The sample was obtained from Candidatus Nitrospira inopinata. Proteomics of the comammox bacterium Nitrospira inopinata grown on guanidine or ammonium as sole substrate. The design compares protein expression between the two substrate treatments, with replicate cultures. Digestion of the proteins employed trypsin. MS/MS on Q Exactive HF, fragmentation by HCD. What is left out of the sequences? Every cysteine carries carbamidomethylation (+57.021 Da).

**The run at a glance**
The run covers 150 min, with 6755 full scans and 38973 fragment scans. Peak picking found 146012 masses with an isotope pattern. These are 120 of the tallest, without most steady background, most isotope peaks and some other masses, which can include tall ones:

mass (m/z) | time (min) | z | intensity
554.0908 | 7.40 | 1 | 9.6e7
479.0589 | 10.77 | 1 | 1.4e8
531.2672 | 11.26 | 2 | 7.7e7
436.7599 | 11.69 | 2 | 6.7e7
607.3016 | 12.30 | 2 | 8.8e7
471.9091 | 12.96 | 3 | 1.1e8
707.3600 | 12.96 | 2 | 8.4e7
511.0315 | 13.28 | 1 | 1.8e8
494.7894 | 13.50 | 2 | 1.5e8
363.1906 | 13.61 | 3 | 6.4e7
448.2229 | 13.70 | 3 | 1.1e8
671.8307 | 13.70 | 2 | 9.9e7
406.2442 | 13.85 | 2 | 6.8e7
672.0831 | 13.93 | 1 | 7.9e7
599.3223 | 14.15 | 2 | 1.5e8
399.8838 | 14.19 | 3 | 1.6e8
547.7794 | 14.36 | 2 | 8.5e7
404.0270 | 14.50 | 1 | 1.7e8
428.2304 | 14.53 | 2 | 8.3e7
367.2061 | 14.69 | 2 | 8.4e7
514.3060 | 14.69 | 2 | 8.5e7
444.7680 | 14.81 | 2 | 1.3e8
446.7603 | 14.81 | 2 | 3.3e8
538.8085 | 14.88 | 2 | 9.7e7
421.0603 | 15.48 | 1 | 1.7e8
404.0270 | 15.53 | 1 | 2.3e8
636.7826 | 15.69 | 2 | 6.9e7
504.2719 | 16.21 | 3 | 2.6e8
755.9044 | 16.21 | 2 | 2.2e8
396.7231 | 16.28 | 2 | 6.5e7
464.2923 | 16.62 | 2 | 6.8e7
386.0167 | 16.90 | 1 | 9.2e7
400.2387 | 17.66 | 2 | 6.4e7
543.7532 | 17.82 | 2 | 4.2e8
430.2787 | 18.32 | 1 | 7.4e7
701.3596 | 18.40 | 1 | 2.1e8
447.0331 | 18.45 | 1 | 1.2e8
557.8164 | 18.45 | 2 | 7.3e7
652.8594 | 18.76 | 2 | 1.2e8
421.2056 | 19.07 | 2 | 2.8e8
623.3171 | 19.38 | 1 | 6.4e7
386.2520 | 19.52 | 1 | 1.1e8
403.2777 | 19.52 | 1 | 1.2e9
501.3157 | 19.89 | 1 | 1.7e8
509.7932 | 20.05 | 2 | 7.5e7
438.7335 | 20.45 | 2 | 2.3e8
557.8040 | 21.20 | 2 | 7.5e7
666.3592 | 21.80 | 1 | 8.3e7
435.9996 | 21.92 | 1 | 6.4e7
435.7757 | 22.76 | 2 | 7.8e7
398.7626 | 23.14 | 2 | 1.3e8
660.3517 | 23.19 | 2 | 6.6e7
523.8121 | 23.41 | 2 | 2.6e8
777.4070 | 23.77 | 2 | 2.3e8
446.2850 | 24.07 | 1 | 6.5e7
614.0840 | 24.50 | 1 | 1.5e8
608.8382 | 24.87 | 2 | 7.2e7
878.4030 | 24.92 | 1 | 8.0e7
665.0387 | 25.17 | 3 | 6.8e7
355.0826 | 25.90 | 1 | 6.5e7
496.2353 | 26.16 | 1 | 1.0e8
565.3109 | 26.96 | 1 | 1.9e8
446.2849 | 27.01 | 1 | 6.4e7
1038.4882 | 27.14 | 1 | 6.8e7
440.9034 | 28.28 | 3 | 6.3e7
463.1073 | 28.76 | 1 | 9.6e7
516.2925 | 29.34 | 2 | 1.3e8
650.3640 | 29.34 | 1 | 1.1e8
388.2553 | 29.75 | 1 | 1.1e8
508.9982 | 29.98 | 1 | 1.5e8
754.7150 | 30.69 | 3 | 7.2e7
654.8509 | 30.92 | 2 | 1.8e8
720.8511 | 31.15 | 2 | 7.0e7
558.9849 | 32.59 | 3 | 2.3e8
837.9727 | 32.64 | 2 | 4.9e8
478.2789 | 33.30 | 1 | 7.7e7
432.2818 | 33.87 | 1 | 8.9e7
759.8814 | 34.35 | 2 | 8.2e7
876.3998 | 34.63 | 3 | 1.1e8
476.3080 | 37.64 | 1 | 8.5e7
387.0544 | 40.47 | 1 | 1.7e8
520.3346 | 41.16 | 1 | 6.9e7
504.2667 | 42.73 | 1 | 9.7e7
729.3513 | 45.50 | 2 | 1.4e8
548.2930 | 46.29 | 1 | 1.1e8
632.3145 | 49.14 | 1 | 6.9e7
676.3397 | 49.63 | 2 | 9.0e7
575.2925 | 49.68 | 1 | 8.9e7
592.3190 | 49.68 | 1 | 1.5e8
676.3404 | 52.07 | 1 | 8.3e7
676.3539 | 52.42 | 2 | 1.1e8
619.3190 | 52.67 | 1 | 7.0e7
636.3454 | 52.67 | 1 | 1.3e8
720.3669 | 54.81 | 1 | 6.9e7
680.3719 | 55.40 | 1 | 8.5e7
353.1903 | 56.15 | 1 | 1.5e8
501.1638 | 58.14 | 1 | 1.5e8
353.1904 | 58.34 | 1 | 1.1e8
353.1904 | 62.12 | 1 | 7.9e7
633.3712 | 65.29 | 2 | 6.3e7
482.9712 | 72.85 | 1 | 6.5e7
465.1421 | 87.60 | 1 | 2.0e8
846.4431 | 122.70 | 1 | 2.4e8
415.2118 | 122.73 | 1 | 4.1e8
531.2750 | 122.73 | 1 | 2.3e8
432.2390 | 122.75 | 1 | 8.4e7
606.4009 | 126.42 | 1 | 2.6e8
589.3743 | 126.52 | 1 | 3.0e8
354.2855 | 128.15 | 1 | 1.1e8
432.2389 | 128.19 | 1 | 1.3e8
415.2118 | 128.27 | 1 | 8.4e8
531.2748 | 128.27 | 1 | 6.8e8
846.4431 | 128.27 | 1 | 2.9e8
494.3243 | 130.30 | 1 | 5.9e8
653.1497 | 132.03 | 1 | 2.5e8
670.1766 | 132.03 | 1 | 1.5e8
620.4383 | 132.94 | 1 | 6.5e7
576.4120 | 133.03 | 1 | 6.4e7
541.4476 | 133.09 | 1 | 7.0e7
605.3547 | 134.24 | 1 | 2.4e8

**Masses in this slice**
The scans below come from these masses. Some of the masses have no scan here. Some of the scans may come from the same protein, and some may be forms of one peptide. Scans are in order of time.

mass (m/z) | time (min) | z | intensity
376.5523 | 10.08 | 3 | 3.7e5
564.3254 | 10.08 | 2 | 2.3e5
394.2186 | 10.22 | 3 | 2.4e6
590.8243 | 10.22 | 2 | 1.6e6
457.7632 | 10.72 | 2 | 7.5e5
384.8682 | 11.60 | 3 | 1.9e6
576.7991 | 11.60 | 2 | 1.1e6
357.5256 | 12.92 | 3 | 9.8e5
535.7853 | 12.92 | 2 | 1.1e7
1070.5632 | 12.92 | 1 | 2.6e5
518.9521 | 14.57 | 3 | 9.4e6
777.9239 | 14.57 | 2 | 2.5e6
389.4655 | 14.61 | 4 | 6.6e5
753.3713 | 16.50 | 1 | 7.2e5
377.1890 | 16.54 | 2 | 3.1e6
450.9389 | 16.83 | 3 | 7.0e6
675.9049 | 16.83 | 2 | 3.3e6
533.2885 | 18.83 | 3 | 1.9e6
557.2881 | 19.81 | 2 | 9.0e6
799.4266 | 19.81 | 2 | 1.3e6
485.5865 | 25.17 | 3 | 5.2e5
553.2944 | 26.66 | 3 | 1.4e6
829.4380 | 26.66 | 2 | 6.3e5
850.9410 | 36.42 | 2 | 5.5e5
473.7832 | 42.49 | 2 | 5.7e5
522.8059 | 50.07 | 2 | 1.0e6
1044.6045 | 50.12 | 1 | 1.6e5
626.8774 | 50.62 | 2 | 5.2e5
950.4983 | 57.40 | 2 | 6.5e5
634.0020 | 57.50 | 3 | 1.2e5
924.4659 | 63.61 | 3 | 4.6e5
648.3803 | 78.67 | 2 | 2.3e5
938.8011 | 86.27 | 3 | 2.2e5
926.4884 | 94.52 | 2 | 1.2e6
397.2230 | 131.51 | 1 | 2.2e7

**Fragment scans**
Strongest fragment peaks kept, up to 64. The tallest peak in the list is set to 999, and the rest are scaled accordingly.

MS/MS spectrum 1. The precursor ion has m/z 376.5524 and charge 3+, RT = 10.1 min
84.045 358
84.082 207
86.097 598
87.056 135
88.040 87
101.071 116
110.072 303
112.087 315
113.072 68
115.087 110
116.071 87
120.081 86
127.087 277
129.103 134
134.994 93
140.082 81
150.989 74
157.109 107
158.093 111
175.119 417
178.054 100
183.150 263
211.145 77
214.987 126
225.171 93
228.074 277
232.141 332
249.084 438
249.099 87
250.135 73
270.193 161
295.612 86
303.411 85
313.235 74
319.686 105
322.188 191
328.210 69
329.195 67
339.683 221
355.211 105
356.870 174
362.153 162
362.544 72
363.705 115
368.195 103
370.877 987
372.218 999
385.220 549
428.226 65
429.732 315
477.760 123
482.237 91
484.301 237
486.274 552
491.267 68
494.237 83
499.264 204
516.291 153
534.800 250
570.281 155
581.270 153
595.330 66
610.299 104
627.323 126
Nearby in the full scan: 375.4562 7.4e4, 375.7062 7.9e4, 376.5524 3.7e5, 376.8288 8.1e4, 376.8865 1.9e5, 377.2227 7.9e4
Assignment: RIDNQLRGR (0.99)
Fragment assignments:
372.218	y6++
370.877	parent-NH3+++
86.097	immonium L/I
486.274	y8++
385.220	b3
175.119	y1
84.045	immonium Q-NH3
232.141	y2
112.087	immonium R-NH3
429.732	y7++
127.087	b2-NH3++
484.301	y4-NH3
499.264	b4
270.193	b2
87.056	immonium N
627.323	b5
477.760	y8-NH3++
101.071	immonium Q
363.705	y6-NH3++
158.093	y1-NH3
157.109	y1-H2O
610.299	b5-NH3
368.195	b3-NH3
482.237	b4-NH3
88.040	immonium D
250.135	b4++

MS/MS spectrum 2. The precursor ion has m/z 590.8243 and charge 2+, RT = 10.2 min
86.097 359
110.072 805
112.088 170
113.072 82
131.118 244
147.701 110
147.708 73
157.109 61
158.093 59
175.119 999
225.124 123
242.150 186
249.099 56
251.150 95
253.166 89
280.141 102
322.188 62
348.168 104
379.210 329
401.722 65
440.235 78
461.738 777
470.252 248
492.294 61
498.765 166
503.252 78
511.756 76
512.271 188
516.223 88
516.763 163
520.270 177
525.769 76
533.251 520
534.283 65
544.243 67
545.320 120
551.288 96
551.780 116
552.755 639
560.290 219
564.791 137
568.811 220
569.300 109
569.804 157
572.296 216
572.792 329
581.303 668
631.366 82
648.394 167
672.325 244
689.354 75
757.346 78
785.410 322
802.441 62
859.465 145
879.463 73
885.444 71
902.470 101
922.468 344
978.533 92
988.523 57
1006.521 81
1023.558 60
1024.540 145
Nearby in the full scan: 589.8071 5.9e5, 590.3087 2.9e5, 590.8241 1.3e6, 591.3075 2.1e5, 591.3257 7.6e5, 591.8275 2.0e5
Assignment: LQHLRPCTR (0.99)
Fragment assignments:
175.119	y1
110.072	immonium H
461.738	y7-NH3++
533.251	y4
86.097	immonium L/I
922.468	y7-NH3
379.210	b3
785.410	y6-NH3
470.252	y7++
672.325	y5-NH3
242.150	b2
112.088	immonium R-NH3
648.394	b5
225.124	b2-NH3
251.150	HL internal
978.533	a8
516.223	y4-NH3
631.366	b5-NH3
1006.521	b8
525.769	y8-NH3++
689.354	y5
401.722	y6++
534.283	y8++
802.441	y6
157.109	y1-H2O
492.294	b4
158.093	y1-NH3
988.523	b8-H2O

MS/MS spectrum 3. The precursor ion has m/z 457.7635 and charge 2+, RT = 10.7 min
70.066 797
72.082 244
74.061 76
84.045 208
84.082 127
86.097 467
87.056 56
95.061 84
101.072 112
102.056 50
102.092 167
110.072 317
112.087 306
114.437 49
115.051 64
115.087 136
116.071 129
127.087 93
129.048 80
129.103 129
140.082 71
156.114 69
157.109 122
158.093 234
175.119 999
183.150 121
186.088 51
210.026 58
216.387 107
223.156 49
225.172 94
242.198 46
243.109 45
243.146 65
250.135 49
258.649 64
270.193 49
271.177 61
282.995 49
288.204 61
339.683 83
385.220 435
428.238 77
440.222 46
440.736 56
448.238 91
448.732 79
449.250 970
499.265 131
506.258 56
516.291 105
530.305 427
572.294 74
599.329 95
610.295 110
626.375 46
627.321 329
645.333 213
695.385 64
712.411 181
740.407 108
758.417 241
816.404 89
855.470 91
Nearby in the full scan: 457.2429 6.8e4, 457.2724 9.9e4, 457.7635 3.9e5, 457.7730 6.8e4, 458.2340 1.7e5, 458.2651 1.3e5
Relative to scan 1, the neutral mass is about 213.12 Da lighter. The peaks in common include scan 1's b2, b3, b4, b4++, b5 and y1.
Assignment: RIDNQLR (0.99)
Fragment assignments:
175.119	y1
449.250	parent-NH3++
86.097	immonium L/I
385.220	b3
530.305	y4
627.321	b5
112.087	immonium R-NH3
758.417	y6
158.093	y1-NH3
645.333	y5
84.045	immonium Q-NH3
712.411	a6
499.265	b4
157.109	y1-H2O
101.072	immonium Q
610.295	b5-NH3
740.407	b6
599.329	a5
271.177	y2-NH3
288.204	y2
87.056	immonium N
270.193	b2
250.135	b4++
242.198	a2
243.109	NQ internal

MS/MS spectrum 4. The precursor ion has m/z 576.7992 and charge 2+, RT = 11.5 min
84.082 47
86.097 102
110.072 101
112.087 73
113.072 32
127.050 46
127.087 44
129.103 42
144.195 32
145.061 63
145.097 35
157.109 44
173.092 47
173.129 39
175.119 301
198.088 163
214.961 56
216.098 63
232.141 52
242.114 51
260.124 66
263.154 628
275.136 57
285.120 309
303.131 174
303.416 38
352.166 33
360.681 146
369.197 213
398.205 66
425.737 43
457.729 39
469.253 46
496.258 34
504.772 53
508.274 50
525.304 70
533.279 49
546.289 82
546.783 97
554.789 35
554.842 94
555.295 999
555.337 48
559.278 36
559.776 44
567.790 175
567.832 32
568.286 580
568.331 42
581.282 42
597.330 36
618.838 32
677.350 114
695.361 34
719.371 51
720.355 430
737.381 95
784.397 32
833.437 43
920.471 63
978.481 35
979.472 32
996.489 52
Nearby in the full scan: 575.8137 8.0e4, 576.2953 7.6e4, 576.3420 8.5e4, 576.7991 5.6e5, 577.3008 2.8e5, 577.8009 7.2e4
Assignment: [Carbamyl]-TASLPDRHGR (0.90)
Fragment assignments:
568.286	parent-NH3++
720.355	y6-NH3
285.120	b3-H2O
175.119	y1
369.197	y3
567.790	parent-H2O++
303.131	b3
198.088	b2-H2O
360.681	y6-NH3++
86.097	immonium L/I
110.072	immonium H
737.381	y6
112.087	immonium R-NH3
525.304	y4
398.205	b4-H2O
145.061	b1
920.471	y8-NH3
216.098	b2
275.136	a3
504.772	y9++
232.141	y2
719.371	y6-H2O
508.274	y4-NH3
469.253	y8++
157.109	y1-H2O
425.737	y7++
833.437	y7-NH3
978.481	b9
496.258	y9-NH3++
784.397	b7

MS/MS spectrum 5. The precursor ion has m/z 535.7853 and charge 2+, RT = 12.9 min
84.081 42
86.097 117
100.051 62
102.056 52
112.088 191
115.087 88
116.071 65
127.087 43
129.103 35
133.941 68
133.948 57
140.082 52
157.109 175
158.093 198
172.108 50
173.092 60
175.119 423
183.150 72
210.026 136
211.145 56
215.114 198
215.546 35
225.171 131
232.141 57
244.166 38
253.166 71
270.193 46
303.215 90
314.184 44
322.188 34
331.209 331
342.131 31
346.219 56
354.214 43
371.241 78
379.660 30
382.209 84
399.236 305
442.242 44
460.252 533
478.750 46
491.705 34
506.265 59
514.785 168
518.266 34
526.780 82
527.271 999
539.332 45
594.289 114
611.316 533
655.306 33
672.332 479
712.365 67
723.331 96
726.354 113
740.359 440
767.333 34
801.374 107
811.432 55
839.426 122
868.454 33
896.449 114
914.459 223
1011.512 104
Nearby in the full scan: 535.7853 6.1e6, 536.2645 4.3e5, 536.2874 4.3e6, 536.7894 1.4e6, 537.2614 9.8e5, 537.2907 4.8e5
Assignment: RLEPDEVGR (0.99)
Fragment assignments:
527.271	parent-NH3++
611.316	b5
460.252	y4
672.332	y6
740.359	b6
175.119	y1
331.209	y3
399.236	b3
914.459	y8
215.114	y2-NH3
158.093	y1-NH3
112.088	immonium R-NH3
157.109	y1-H2O
839.426	b7
86.097	immonium L/I
594.289	b5-NH3
896.449	b8
801.374	y7
723.331	b6-NH3
382.209	b3-NH3
526.780	parent-H2O++
371.241	a3
253.166	b2-NH3
712.365	a6
232.141	y2
811.432	a7
102.056	immonium E
270.193	b2
314.184	y3-NH3
442.242	y4-H2O
868.454	a8
655.306	y6-NH3
342.131	EPD internal

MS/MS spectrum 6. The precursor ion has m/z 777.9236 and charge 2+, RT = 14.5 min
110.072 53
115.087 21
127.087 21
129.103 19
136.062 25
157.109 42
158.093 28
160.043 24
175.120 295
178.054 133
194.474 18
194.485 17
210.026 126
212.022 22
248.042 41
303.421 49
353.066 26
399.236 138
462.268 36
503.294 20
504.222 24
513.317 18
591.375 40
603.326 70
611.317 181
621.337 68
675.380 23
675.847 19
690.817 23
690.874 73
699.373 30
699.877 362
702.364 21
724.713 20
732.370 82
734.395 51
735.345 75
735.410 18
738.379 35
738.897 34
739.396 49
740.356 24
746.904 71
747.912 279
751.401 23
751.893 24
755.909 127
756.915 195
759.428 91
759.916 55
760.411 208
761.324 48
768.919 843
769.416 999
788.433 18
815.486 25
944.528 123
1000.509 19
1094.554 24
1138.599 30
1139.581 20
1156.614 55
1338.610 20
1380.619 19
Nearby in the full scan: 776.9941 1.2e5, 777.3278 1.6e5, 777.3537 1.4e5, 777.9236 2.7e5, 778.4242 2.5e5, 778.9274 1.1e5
Compared with scan 5, the neutral mass is about 484.28 Da heavier. Shared peaks include scan 5's b3, b5, b6 and y1. Moved by the same mass: scan 5's y3 to 815.486 (y7 here), y4 to 944.528 (y8 here), y6 to 1156.614 (y10 here).
Assignment: RLEPDEVGRQTVR (0.99)
Fragment assignments:
769.416	parent-NH3++
768.919	parent-H2O++
699.877	y12++
175.120	y1
611.317	b5
399.236	b3
944.528	y8
690.874	b12++
1156.614	y10
157.109	y1-H2O
1138.599	y10-H2O
158.093	y1-NH3
815.486	y7
740.356	b6
1139.581	y10-NH3
503.294	y4

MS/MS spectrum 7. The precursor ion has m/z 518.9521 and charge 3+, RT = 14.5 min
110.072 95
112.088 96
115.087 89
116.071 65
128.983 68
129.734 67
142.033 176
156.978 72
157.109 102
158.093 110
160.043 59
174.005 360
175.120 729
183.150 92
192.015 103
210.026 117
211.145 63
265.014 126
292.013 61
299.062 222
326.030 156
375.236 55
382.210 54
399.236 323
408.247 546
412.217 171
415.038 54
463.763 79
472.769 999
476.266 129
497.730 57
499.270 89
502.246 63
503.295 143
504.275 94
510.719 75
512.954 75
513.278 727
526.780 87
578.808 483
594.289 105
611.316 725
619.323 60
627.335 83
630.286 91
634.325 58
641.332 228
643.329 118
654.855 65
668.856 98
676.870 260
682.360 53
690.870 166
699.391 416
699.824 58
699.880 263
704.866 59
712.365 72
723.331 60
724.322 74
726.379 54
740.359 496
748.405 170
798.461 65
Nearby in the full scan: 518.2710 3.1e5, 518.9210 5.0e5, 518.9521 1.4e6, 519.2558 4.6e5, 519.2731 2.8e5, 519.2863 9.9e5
Same neutral mass as scan 6, in a different charge state and at about the same time. The peaks in common include scan 6's b3, b5, b6, b12++, y1, y4 and y12++.
Assignment: RLEPDEVGRQTVR (0.99)
Fragment assignments:
472.769	y8++
175.120	y1
513.278	parent-NH3+++
611.316	b5
408.247	y7++
740.359	b6
578.808	y10++
699.391	y6-NH3
399.236	b3
699.880	y12++
641.332	b11++
690.870	b12++
503.295	y4
643.329	y11++
158.093	y1-NH3
594.289	b5-NH3
157.109	y1-H2O
112.088	immonium R-NH3
526.780	b9++
463.763	y8-H2O++
712.365	a6
798.461	y7-NH3
723.331	b6-NH3
634.325	y11-H2O++
375.236	y3
382.210	b3-NH3
682.360	b12-NH3++

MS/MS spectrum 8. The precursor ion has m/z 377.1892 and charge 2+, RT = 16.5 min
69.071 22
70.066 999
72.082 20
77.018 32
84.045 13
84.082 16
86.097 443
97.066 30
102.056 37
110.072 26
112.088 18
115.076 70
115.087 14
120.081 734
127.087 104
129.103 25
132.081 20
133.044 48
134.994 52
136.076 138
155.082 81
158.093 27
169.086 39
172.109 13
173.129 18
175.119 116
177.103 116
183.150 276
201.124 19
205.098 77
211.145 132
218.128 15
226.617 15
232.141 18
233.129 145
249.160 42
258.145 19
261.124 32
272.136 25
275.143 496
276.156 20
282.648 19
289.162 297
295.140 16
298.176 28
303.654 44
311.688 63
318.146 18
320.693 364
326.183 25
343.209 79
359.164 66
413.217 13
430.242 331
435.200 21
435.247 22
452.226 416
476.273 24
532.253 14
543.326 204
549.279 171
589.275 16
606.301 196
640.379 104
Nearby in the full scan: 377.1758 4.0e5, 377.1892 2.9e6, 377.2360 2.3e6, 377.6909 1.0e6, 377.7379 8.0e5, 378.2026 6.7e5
Assignment: FGPYGGR (0.99)
Fragment assignments:
70.066	immonium P
120.081	immonium F
275.143	y5++
452.226	y4
289.162	y3
606.301	y6
549.279	y5
233.129	PY-CO internal
136.076	immonium Y
177.103	a2
175.119	y1
127.087	GP-CO internal
155.082	GP internal
205.098	b2
303.654	y6++
261.124	PY internal
158.093	y1-NH3
272.136	y3-NH3
435.200	y4-NH3
232.141	y2
318.146	GPY internal
112.088	immonium R-NH3
295.140	y6-NH3++
589.275	y6-NH3
226.617	y4++
532.253	y5-NH3

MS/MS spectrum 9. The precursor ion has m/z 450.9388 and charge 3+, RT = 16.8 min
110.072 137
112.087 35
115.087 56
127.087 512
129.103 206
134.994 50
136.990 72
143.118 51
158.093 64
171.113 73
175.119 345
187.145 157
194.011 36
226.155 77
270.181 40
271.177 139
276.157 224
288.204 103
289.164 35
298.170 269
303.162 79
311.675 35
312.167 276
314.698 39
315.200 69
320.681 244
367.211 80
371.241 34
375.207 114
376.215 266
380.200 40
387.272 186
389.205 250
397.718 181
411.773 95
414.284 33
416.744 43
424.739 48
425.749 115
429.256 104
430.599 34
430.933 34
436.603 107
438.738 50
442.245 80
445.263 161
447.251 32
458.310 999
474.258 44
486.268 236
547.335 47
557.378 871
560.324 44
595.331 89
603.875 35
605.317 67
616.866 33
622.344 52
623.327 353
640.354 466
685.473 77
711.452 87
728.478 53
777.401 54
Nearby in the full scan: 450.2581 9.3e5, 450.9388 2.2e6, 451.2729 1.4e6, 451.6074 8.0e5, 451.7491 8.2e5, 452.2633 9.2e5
Assignment: TLRDHK[Carbamyl]VAVLR (0.90)
Fragment assignments:
458.310	y4
557.378	y5
623.327	b5
175.119	y1
312.167	b5++
389.205	b6-NH3++
486.268	b4
387.272	y3
397.718	b6++
445.263	parent-NH3+++
187.145	a2
271.177	y2-NH3
110.072	immonium H
288.204	y2
595.331	a5
711.452	y6-NH3
303.162	b5-H2O++
171.113	VA internal
605.317	b5-H2O
158.093	y1-NH3
777.401	b6-NH3
728.478	y6
143.118	VA-CO internal
438.738	b7-NH3++
474.258	b8-NH3++
560.324	y9-NH3++
270.181	VAV internal
112.087	immonium R-NH3
371.241	b3
616.866	y10-NH3++
447.251	b7++

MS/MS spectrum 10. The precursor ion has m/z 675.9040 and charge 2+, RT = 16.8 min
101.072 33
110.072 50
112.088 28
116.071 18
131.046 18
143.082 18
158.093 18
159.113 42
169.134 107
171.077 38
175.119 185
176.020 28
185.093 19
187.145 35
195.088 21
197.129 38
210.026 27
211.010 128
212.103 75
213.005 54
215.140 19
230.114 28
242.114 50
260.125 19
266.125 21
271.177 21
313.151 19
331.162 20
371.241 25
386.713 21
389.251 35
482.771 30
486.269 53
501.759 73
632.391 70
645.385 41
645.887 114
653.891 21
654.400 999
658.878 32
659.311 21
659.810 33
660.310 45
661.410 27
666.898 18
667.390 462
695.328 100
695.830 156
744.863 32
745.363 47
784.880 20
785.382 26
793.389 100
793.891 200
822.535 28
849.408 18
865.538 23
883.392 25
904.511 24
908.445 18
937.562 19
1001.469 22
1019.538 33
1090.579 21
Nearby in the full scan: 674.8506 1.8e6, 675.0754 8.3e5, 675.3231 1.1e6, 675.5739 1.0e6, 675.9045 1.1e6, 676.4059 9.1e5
Assignment: TLRDHK[Carbamyl]VAVLR (0.50)
Fragment assignments:
667.390	parent-NH3++
175.119	y1
486.269	b4
110.072	immonium H
197.129	b2-H2O
187.145	a2
482.771	b8++
112.088	immonium R-NH3
371.241	b3
865.538	y7
271.177	y2-NH3
215.140	b2
666.898	parent-H2O++
158.093	y1-NH3

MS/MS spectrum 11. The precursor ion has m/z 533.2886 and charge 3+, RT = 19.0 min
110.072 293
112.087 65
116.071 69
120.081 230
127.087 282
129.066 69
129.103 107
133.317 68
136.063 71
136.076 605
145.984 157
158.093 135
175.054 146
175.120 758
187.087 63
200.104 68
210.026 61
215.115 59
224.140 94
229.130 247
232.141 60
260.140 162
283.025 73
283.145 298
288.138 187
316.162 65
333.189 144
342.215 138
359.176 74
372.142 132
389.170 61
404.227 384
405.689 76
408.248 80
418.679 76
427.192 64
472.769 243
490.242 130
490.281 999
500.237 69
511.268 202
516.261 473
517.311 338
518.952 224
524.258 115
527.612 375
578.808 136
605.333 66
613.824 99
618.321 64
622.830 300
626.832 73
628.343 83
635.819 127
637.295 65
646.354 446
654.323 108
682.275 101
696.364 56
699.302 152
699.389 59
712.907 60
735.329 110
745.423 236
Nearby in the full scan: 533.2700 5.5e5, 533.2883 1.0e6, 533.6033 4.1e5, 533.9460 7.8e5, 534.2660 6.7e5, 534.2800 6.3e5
Assignment: [Carbamyl]-RLEPDEVGRQTVR (0.35)
Fragment assignments:
175.120	y1
527.612	parent-NH3+++
472.769	y8++
578.808	y10++
158.093	y1-NH3
654.323	b5
408.248	y7++
637.295	b5-NH3
112.087	immonium R-NH3
699.389	y6-NH3

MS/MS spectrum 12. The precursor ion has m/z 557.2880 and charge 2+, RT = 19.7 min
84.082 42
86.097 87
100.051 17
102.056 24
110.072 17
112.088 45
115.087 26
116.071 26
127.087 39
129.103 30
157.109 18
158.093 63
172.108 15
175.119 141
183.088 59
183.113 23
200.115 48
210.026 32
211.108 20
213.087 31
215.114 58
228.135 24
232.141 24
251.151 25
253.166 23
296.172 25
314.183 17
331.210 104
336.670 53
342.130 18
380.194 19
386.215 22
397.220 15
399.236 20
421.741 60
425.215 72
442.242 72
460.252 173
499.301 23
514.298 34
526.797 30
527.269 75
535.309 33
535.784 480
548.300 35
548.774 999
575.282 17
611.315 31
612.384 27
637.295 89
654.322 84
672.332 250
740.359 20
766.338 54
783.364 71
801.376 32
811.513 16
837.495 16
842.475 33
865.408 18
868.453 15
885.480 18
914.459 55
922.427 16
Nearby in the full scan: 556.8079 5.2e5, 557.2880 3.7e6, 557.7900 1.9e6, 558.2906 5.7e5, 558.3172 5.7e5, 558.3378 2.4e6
Against scan 5, the neutral mass is about 43.01 Da heavier. The peaks in common include scan 5's y1, y2, y3, y4, y6, y7 and y8. Moved by the same mass: scan 5's b3 to 442.242, b5 to 654.322, b6 to 783.364.
Assignment: [Carbamyl]-RLEPDEVGR (0.90)
Fragment assignments:
548.774	parent-NH3++
672.332	y6
460.252	y4
175.119	y1
331.210	y3
637.295	b5-NH3
86.097	immonium L/I
654.322	b5
425.215	b3-NH3
442.242	b3
783.364	b6
158.093	y1-NH3
215.114	y2-NH3
914.459	y8
766.338	b6-NH3
336.670	y6++
200.115	b1
112.088	immonium R-NH3
801.376	y7
213.087	PD internal
296.172	b2-NH3
102.056	immonium E
232.141	y2
157.109	y1-H2O
342.130	EPD internal
865.408	b7-NH3
314.183	y3-NH3
575.282	y5
922.427	b8-NH3

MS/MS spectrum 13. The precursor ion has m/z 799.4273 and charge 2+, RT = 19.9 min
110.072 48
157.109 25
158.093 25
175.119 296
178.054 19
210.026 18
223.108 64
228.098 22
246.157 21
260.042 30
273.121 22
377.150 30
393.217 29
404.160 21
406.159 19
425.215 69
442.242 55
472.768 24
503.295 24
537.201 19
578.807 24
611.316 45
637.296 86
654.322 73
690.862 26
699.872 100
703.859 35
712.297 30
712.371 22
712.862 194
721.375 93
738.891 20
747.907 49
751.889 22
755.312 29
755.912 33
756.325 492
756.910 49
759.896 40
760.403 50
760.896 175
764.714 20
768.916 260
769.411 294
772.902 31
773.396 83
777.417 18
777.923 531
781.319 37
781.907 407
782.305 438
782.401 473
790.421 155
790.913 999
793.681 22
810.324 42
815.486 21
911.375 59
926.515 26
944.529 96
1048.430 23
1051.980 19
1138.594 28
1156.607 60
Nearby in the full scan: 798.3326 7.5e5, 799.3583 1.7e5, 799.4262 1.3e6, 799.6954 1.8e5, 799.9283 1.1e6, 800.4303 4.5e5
Relative to scan 7, the neutral mass is about 43.01 Da heavier. The peaks in common include scan 7's y1, y4, y8++, y10++ and y12++. Shifted by that mass, divided by the ion's charge: that scan's b3 to 442.242, b5 to 654.322, b12++ to 712.371.
Assignment: [Carbamyl]-RLEPDEVGRQTVR (0.80)
Fragment assignments:
790.913	parent-NH3++
175.119	y1
790.421	parent-H2O++
699.872	y12++
944.529	y8
637.296	b5-NH3
654.322	b5
425.215	b3-NH3
1156.607	y10
442.242	b3
703.859	b12-NH3++
1138.594	y10-H2O
690.862	y12-H2O++
926.515	y8-H2O
158.093	y1-NH3
157.109	y1-H2O
503.295	y4
472.768	y8++
578.807	y10++
712.371	b12++
815.486	y7

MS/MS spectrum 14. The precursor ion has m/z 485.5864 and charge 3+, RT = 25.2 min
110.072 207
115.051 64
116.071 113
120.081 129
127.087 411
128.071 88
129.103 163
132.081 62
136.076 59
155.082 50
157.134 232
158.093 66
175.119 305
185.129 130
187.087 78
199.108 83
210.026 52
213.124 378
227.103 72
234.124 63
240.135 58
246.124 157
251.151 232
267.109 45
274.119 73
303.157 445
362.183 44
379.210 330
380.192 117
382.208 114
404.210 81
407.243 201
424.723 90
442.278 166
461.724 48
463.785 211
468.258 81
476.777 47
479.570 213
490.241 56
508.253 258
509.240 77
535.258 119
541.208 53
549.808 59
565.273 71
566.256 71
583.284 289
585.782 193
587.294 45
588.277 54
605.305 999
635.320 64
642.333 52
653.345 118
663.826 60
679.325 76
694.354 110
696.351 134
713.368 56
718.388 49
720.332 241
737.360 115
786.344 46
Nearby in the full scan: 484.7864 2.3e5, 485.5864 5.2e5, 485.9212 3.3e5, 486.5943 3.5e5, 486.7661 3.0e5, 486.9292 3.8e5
Assignment: no reliable match

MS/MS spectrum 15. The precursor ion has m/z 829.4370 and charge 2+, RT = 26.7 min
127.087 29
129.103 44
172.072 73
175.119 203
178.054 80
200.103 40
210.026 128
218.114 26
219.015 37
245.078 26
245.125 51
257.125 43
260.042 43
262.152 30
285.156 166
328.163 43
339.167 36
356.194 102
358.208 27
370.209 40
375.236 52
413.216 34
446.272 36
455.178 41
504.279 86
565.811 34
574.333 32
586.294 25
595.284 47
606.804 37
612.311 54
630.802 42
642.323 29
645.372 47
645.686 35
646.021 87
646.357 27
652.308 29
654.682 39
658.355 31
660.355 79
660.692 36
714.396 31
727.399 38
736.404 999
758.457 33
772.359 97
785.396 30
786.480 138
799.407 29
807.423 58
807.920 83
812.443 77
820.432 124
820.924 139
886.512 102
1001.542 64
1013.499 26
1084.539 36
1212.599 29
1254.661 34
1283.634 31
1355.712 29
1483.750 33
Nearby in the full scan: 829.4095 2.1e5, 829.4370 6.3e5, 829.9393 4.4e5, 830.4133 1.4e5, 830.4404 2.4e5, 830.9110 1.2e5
Assignment: ADVTNRDQLAQALSR (0.99)
Fragment assignments:
736.404	y13++
175.119	y1
820.924	parent-NH3++
820.432	parent-H2O++
886.512	y8
772.359	b7
1001.542	y9
375.236	y3
245.125	y2-NH3
645.372	y6
200.103	AQ internal
727.399	y13-H2O++
606.804	b11++
1084.539	b10
446.272	y4
1254.661	y11-NH3
758.457	y7
1483.750	b14
574.333	y5
1283.634	b12
262.152	y2
1212.599	b11
642.323	b12++
1355.712	y12-NH3
358.208	y3-NH3
1013.499	b9

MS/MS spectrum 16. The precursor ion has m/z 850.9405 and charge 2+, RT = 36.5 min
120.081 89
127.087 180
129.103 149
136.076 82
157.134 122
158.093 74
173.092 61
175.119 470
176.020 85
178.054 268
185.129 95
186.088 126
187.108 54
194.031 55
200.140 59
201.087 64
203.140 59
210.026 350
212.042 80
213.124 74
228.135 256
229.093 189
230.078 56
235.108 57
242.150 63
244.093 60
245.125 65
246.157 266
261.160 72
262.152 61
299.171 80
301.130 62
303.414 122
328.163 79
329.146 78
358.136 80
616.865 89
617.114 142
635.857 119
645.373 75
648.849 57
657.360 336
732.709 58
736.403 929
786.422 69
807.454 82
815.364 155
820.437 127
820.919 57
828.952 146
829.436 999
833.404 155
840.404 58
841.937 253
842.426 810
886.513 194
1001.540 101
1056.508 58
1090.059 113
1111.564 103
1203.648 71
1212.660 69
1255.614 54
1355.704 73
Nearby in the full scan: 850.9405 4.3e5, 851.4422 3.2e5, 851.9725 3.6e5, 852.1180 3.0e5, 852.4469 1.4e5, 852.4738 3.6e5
Relative to scan 15, the neutral mass is about 43.01 Da heavier. Shared peaks include scan 15's y1, y2, y6, y8, y9 and y13++. Shifted by that mass: that scan's b7 to 815.364, b9 to 1056.508, b11 to 1255.614.
Assignment: [Carbamyl]-ADVTNRDQLAQALSR (0.80)
Fragment assignments:
736.403	y13++
842.426	parent-NH3++
175.119	y1
841.937	parent-H2O++
886.513	y8
815.364	b7
1001.540	y9
329.146	b3
645.373	y6
158.093	y1-NH3
1355.704	y12-NH3
245.125	y2-NH3
262.152	y2
1056.508	b9
230.078	b2
1255.614	b11

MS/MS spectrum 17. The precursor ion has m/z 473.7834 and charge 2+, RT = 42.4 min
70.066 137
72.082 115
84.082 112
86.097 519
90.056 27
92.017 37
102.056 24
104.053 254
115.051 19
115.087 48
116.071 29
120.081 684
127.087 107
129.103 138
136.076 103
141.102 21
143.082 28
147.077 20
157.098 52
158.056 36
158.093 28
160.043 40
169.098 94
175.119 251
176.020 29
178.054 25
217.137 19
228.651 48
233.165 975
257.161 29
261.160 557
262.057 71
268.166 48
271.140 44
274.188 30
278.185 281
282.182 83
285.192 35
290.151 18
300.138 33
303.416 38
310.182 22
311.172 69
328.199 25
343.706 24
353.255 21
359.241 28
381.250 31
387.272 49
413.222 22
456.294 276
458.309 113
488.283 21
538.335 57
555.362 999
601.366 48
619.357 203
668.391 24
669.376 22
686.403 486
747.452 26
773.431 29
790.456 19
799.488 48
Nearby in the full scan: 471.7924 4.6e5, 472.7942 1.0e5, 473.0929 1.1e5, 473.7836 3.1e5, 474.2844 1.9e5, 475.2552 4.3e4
Assignment: FLMPAIVR (0.99)
Fragment assignments:
555.362	y5
233.165	a2
120.081	immonium F
261.160	b2
86.097	immonium L/I
686.403	y6
278.185	y5++
104.053	immonium M
175.119	y1
70.066	immonium P
72.082	immonium V
458.309	y4
169.098	PA internal
282.182	PAI internal
538.335	y5-NH3
387.272	y3
799.488	y7
300.138	MPA internal
381.250	PAIV internal
274.188	y2
257.161	y2-NH3
158.093	y1-NH3
343.706	y6++
413.222	LMPA internal
669.376	y6-NH3
141.102	PA-CO internal

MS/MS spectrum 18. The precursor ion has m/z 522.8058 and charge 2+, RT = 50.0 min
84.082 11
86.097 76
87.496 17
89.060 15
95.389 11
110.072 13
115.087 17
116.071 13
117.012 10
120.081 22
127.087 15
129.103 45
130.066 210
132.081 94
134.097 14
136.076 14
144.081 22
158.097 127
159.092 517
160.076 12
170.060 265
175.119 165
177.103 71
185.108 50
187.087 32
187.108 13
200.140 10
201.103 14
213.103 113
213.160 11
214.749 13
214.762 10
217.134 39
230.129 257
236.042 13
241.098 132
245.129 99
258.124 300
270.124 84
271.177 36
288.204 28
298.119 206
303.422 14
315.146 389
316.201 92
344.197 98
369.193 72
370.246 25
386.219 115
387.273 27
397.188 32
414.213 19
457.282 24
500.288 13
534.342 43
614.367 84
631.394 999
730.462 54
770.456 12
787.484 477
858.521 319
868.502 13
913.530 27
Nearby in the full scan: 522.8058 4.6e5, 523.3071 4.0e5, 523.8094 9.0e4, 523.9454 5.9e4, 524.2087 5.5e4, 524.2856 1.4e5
Assignment: WAGVPFVLR (0.99)
Fragment assignments:
631.394	y5
159.092	immonium W
787.484	y7
315.146	b3
858.521	y8
258.124	b2
230.129	a2
175.119	y1
386.219	a4
245.129	PF internal
344.197	VPF internal
316.201	y5++
614.367	y5-NH3
86.097	immonium L/I
730.462	y6
534.342	y4
217.134	PF-CO internal
271.177	y2-NH3
288.204	y2
387.273	y3
370.246	y3-NH3
457.282	PFVL internal
120.081	immonium F
414.213	b4
770.456	y7-NH3
213.160	VL internal

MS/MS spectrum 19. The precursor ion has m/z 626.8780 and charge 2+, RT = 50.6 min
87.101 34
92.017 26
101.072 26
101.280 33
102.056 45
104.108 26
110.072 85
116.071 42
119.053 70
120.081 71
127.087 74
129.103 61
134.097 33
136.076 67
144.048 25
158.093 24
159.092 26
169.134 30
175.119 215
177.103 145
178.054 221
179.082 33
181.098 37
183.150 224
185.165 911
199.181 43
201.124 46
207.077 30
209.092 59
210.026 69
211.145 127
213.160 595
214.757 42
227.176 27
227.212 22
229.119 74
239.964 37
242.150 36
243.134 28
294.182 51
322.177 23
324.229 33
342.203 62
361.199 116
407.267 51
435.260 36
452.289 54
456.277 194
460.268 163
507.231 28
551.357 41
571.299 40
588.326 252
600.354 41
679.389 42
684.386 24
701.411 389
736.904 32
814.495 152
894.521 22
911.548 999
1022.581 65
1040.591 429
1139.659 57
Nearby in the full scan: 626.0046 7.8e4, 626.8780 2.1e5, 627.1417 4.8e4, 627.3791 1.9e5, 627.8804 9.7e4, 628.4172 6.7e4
Assignment: IVEPILQVWR (0.99)
Fragment assignments:
911.548	y7
185.165	a2
213.160	b2
1040.591	y8
701.411	y5
588.326	y4
183.150	PI-CO internal
175.119	y1
456.277	y7++
460.268	y3
814.495	y6
211.145	PI internal
361.199	y2
229.119	VE internal
1022.581	y8-H2O
342.203	b3
1139.659	y9
452.289	PILQ internal
201.124	VE-CO internal
102.056	immonium E
199.181	IL-CO internal
551.357	PILQV internal
571.299	y4-NH3
242.150	LQ internal
324.229	PIL internal
227.176	IL internal
101.072	immonium Q
159.092	immonium W
158.093	y1-NH3
684.386	y5-NH3
894.521	y7-NH3

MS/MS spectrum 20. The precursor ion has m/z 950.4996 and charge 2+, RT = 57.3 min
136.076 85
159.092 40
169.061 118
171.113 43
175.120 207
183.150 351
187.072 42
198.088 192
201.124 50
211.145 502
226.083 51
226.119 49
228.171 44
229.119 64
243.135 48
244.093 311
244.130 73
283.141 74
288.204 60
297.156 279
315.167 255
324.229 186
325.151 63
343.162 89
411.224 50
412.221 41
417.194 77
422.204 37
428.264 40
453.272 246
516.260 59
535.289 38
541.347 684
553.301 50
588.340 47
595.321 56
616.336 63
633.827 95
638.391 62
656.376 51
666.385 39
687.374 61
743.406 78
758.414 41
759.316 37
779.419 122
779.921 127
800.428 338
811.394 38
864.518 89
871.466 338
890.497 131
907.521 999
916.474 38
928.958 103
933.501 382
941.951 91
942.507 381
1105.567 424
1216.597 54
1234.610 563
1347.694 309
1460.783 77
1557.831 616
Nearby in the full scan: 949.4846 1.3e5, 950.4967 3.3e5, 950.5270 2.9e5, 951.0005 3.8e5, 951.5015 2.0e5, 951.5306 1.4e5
Assignment: EGGVPLIEYAAGSDGPVRL (0.99)
Fragment assignments:
541.347	y5
1557.831	y15
1234.610	y12
211.145	PL internal
1105.567	y11
942.507	y10
183.150	PL-CO internal
800.428	y8
871.466	y9
244.093	b3
1347.694	y13
315.167	a4
453.272	PLIE internal
324.229	PLI internal
779.921	y15++ 13C
779.419	y15++
169.061	b2-H2O
343.162	b4
136.076	immonium Y
743.406	y7
1460.783	y14
616.336	PLIEY internal
325.151	b4-H2O
638.391	a7
687.374	PLIEYA internal
288.204	y2
1216.597	y12-H2O
656.376	y6
226.083	b3-H2O
553.301	b6
243.135	IE internal
187.072	b2
666.385	b7
535.289	b6-H2O
422.204	b5-H2O

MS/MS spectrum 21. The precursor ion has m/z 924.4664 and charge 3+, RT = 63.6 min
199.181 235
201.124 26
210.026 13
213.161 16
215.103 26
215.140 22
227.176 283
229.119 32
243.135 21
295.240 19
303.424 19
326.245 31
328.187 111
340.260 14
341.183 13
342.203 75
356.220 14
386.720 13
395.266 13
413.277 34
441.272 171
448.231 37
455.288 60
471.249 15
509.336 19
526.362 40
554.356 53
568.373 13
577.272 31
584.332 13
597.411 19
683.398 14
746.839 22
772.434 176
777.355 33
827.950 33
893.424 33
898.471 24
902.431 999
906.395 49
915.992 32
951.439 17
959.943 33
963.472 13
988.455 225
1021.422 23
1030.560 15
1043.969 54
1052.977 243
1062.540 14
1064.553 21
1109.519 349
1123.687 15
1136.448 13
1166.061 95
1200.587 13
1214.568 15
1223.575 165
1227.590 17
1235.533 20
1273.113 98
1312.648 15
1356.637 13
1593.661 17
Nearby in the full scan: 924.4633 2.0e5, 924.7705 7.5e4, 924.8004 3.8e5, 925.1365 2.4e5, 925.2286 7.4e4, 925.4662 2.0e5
Assignment: LLVDILEGDPTLSIRDDEAEESWR (0.99)
Fragment assignments:
902.431	y15++
1109.519	y19++
227.176	b2
1052.977	y18++
199.181	a2
988.455	y17++
441.272	b4
1223.575	y21++
328.187	LVD internal
1273.113	y22++
1166.061	y20++
342.203	DIL internal
1043.969	y18-H2O++
554.356	b5
906.395	y7
526.362	a5
448.231	y3
413.277	a4
777.355	y6
959.943	y16++
893.424	y15-H2O++
229.119	DI internal
577.272	y4
326.245	b3
201.124	LS internal
215.103	VD internal
1021.422	y8
746.839	y12++
215.140	TL internal
243.135	LE internal
951.439	y16-NH3++
213.161	LV internal
471.249	DILE internal
1214.568	y21-H2O++
356.220	ILE internal
1136.448	y9

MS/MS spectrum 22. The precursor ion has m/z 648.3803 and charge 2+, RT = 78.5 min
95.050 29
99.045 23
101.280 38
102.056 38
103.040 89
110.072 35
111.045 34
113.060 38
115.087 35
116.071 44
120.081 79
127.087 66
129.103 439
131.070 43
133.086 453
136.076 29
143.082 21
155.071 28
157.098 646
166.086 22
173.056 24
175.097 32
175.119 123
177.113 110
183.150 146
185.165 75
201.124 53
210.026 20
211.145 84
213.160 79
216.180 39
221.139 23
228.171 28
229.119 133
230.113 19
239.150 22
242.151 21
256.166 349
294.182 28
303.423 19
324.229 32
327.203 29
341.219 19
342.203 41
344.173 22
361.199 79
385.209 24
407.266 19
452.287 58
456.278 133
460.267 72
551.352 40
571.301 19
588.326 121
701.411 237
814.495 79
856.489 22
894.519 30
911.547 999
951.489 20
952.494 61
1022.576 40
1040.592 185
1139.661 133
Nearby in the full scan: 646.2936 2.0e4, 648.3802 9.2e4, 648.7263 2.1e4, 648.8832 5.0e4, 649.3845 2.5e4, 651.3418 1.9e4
Relative to scan 19, this peptide measures about 43.00 Da heavier. Shared peaks include scan 19's y3, y4, y5, y6, y7, y7++, y8 and y9. Shifted by that mass: that scan's b2 to 256.166, b3 to 385.209.
Assignment: [Carbamyl]-IVEPILQVWR (0.90)
Fragment assignments:
911.547	y7
157.098	b1
129.103	a1
256.166	b2
701.411	y5
1040.592	y8
183.150	PI-CO internal
456.278	y7++
229.119	VE internal
1139.661	y9
175.119	y1
588.326	y4
211.145	PI internal
361.199	y2
814.495	y6
460.267	y3
452.287	PILQ internal
201.124	VE-CO internal
1022.576	y8-H2O
102.056	immonium E
324.229	PIL internal
894.519	y7-NH3
228.171	a2
385.209	b3
344.173	y2-NH3
242.151	LQ internal
571.301	y4-NH3
341.219	LQV internal

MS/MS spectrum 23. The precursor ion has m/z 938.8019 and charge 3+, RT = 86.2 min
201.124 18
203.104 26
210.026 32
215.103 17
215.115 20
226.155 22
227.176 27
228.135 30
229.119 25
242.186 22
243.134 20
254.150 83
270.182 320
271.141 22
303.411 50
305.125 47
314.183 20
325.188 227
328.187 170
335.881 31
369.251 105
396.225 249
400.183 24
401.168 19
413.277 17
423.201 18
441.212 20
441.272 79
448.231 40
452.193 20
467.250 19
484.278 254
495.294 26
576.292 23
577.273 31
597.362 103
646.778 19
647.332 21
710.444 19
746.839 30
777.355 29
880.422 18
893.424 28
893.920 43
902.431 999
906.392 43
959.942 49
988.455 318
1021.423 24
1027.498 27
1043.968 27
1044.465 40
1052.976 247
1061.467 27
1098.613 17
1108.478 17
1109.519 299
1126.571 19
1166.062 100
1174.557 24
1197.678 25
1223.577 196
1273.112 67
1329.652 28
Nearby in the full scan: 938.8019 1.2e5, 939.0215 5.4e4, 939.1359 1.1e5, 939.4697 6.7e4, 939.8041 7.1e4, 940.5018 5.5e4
Relative to scan 21, this peptide measures about 43.01 Da heavier. Shared peaks include scan 21's y15++, y16++, y17++, y18++, y19++, y20++, y21++ and y22++. Shifted by that mass: that scan's b2 to 270.182, b3 to 369.251, b4 to 484.278, b5 to 597.362.
Assignment: [Carbamyl]-LLVDILEGDPTLSIRDDEAEESWR (0.85)
Fragment assignments:
902.431	y15++
270.182	b2
988.455	y17++
1109.519	y19++
484.278	b4
1052.976	y18++
1223.577	y21++
328.187	LVD internal
369.251	b3
597.362	b5
1166.062	y20++
441.272	LVDI internal
1273.112	y22++
959.942	y16++
893.920	y15-NH3++
906.392	y7
1044.465	y18-NH3++
448.231	y3
577.273	y4
746.839	y12++
777.355	y6
1329.652	y23++
893.424	y15-H2O++
1043.968	y18-H2O++
227.176	IL internal
229.119	DI internal
1021.423	y8
242.186	a2
243.134	LE internal
646.778	y10++
710.444	b6
201.124	LS internal
215.103	VD internal

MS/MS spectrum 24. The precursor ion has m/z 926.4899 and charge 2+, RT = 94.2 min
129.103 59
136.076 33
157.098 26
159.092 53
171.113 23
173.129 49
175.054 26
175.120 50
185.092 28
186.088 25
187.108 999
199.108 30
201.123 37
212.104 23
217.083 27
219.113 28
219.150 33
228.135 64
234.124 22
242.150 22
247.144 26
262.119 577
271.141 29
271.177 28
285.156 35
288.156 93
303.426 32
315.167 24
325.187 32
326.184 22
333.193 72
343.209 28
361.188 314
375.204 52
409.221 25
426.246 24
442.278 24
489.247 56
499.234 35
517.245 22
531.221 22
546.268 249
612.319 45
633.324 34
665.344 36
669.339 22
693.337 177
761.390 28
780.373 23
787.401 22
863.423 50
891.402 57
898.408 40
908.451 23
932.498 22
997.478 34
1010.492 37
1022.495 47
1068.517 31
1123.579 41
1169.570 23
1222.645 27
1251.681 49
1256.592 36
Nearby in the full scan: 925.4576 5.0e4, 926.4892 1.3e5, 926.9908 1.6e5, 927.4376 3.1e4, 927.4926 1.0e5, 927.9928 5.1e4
Assignment: [Carbamyl]-MIQTLVIFGASGDLTSR (0.40)
Fragment assignments:
489.247	a4
175.120	y1
863.423	y9
612.319	b5-H2O
1123.579	y11
1010.492	y10
499.234	b4-H2O
1222.645	y12
175.054	b1
517.245	b4

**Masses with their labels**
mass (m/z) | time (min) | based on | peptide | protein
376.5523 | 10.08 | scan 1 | RIDNQLRGR | secA
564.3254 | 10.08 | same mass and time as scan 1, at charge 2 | RIDNQLRGR | secA
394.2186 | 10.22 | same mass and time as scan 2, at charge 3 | LQHLRPCTR | secA
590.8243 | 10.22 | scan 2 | LQHLRPCTR | secA
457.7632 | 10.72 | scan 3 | RIDNQLR | secA
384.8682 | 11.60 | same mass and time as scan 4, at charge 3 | [Carbamyl]-TASLPDRHGR | trpB
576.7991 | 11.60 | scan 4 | [Carbamyl]-TASLPDRHGR | trpB
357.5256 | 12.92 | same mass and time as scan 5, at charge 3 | RLEPDEVGR | zwf
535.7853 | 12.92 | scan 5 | RLEPDEVGR | zwf
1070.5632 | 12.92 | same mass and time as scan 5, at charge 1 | RLEPDEVGR | zwf
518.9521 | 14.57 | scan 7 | RLEPDEVGRQTVR | zwf
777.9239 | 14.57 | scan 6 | RLEPDEVGRQTVR | zwf
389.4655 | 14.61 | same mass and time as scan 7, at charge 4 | RLEPDEVGRQTVR | zwf
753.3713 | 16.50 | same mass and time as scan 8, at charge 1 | FGPYGGR | trpB
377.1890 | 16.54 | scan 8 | FGPYGGR | trpB
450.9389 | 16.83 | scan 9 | TLRDHK[Carbamyl]VAVLR | zwf
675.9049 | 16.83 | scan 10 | TLRDHK[Carbamyl]VAVLR (only a guess) | zwf, if the peptide is right
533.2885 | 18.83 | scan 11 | [Carbamyl]-RLEPDEVGRQTVR (only a guess) | zwf, if the peptide is right
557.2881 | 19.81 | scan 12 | [Carbamyl]-RLEPDEVGR | zwf
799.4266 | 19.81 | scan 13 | [Carbamyl]-RLEPDEVGRQTVR (uncertain) | zwf, if the peptide is right
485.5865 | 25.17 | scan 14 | not assigned | -
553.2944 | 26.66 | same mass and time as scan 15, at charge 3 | ADVTNRDQLAQALSR | zwf
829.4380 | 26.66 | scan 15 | ADVTNRDQLAQALSR | zwf
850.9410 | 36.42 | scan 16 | [Carbamyl]-ADVTNRDQLAQALSR (uncertain) | zwf, if the peptide is right
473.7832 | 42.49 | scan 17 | FLMPAIVR | zwf
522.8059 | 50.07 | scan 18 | WAGVPFVLR | zwf
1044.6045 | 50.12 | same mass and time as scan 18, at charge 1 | WAGVPFVLR | zwf
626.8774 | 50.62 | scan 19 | IVEPILQVWR | zwf
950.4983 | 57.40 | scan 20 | EGGVPLIEYAAGSDGPVRL | zwf
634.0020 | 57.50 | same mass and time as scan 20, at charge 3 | EGGVPLIEYAAGSDGPVRL | zwf
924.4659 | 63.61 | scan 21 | LLVDILEGDPTLSIRDDEAEESWR | zwf
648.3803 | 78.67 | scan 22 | [Carbamyl]-IVEPILQVWR | zwf
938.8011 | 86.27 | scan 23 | [Carbamyl]-LLVDILEGDPTLSIRDDEAEESWR | zwf
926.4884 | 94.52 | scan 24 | [Carbamyl]-MIQTLVIFGASGDLTSR (only a guess) | zwf, if the peptide is right
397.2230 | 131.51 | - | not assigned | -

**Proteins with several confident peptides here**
- Scans 1, 2 and 3: 3 peptides of Protein translocase subunit SecA (secA, A0A0S4KQK9, Candidatus Nitrospira). These scans cover residues 176-184 and 575-583 of its 907 residues.
- Scans 4 and 8: 2 peptides of Tryptophan synthase beta chain (trpB, A0A0S4KUQ1, Candidatus Nitrospira). These scans cover residues 2-18 of its 398 residues.
- Scans 5, 6, 7, 9, 12, 15, 17, 18, 19, 20, 21, 22 and 23: 9 peptides of Glucose-6-phosphate 1-dehydrogenase (zwf, A0A0S4KR21, Candidatus Nitrospira). These scans cover residues 18-25, 83-97, 247-257, 261-273, 316-324 and 403-455 of its 455 residues. Scans 10, 11, 13, 16 and 24 may belong here too.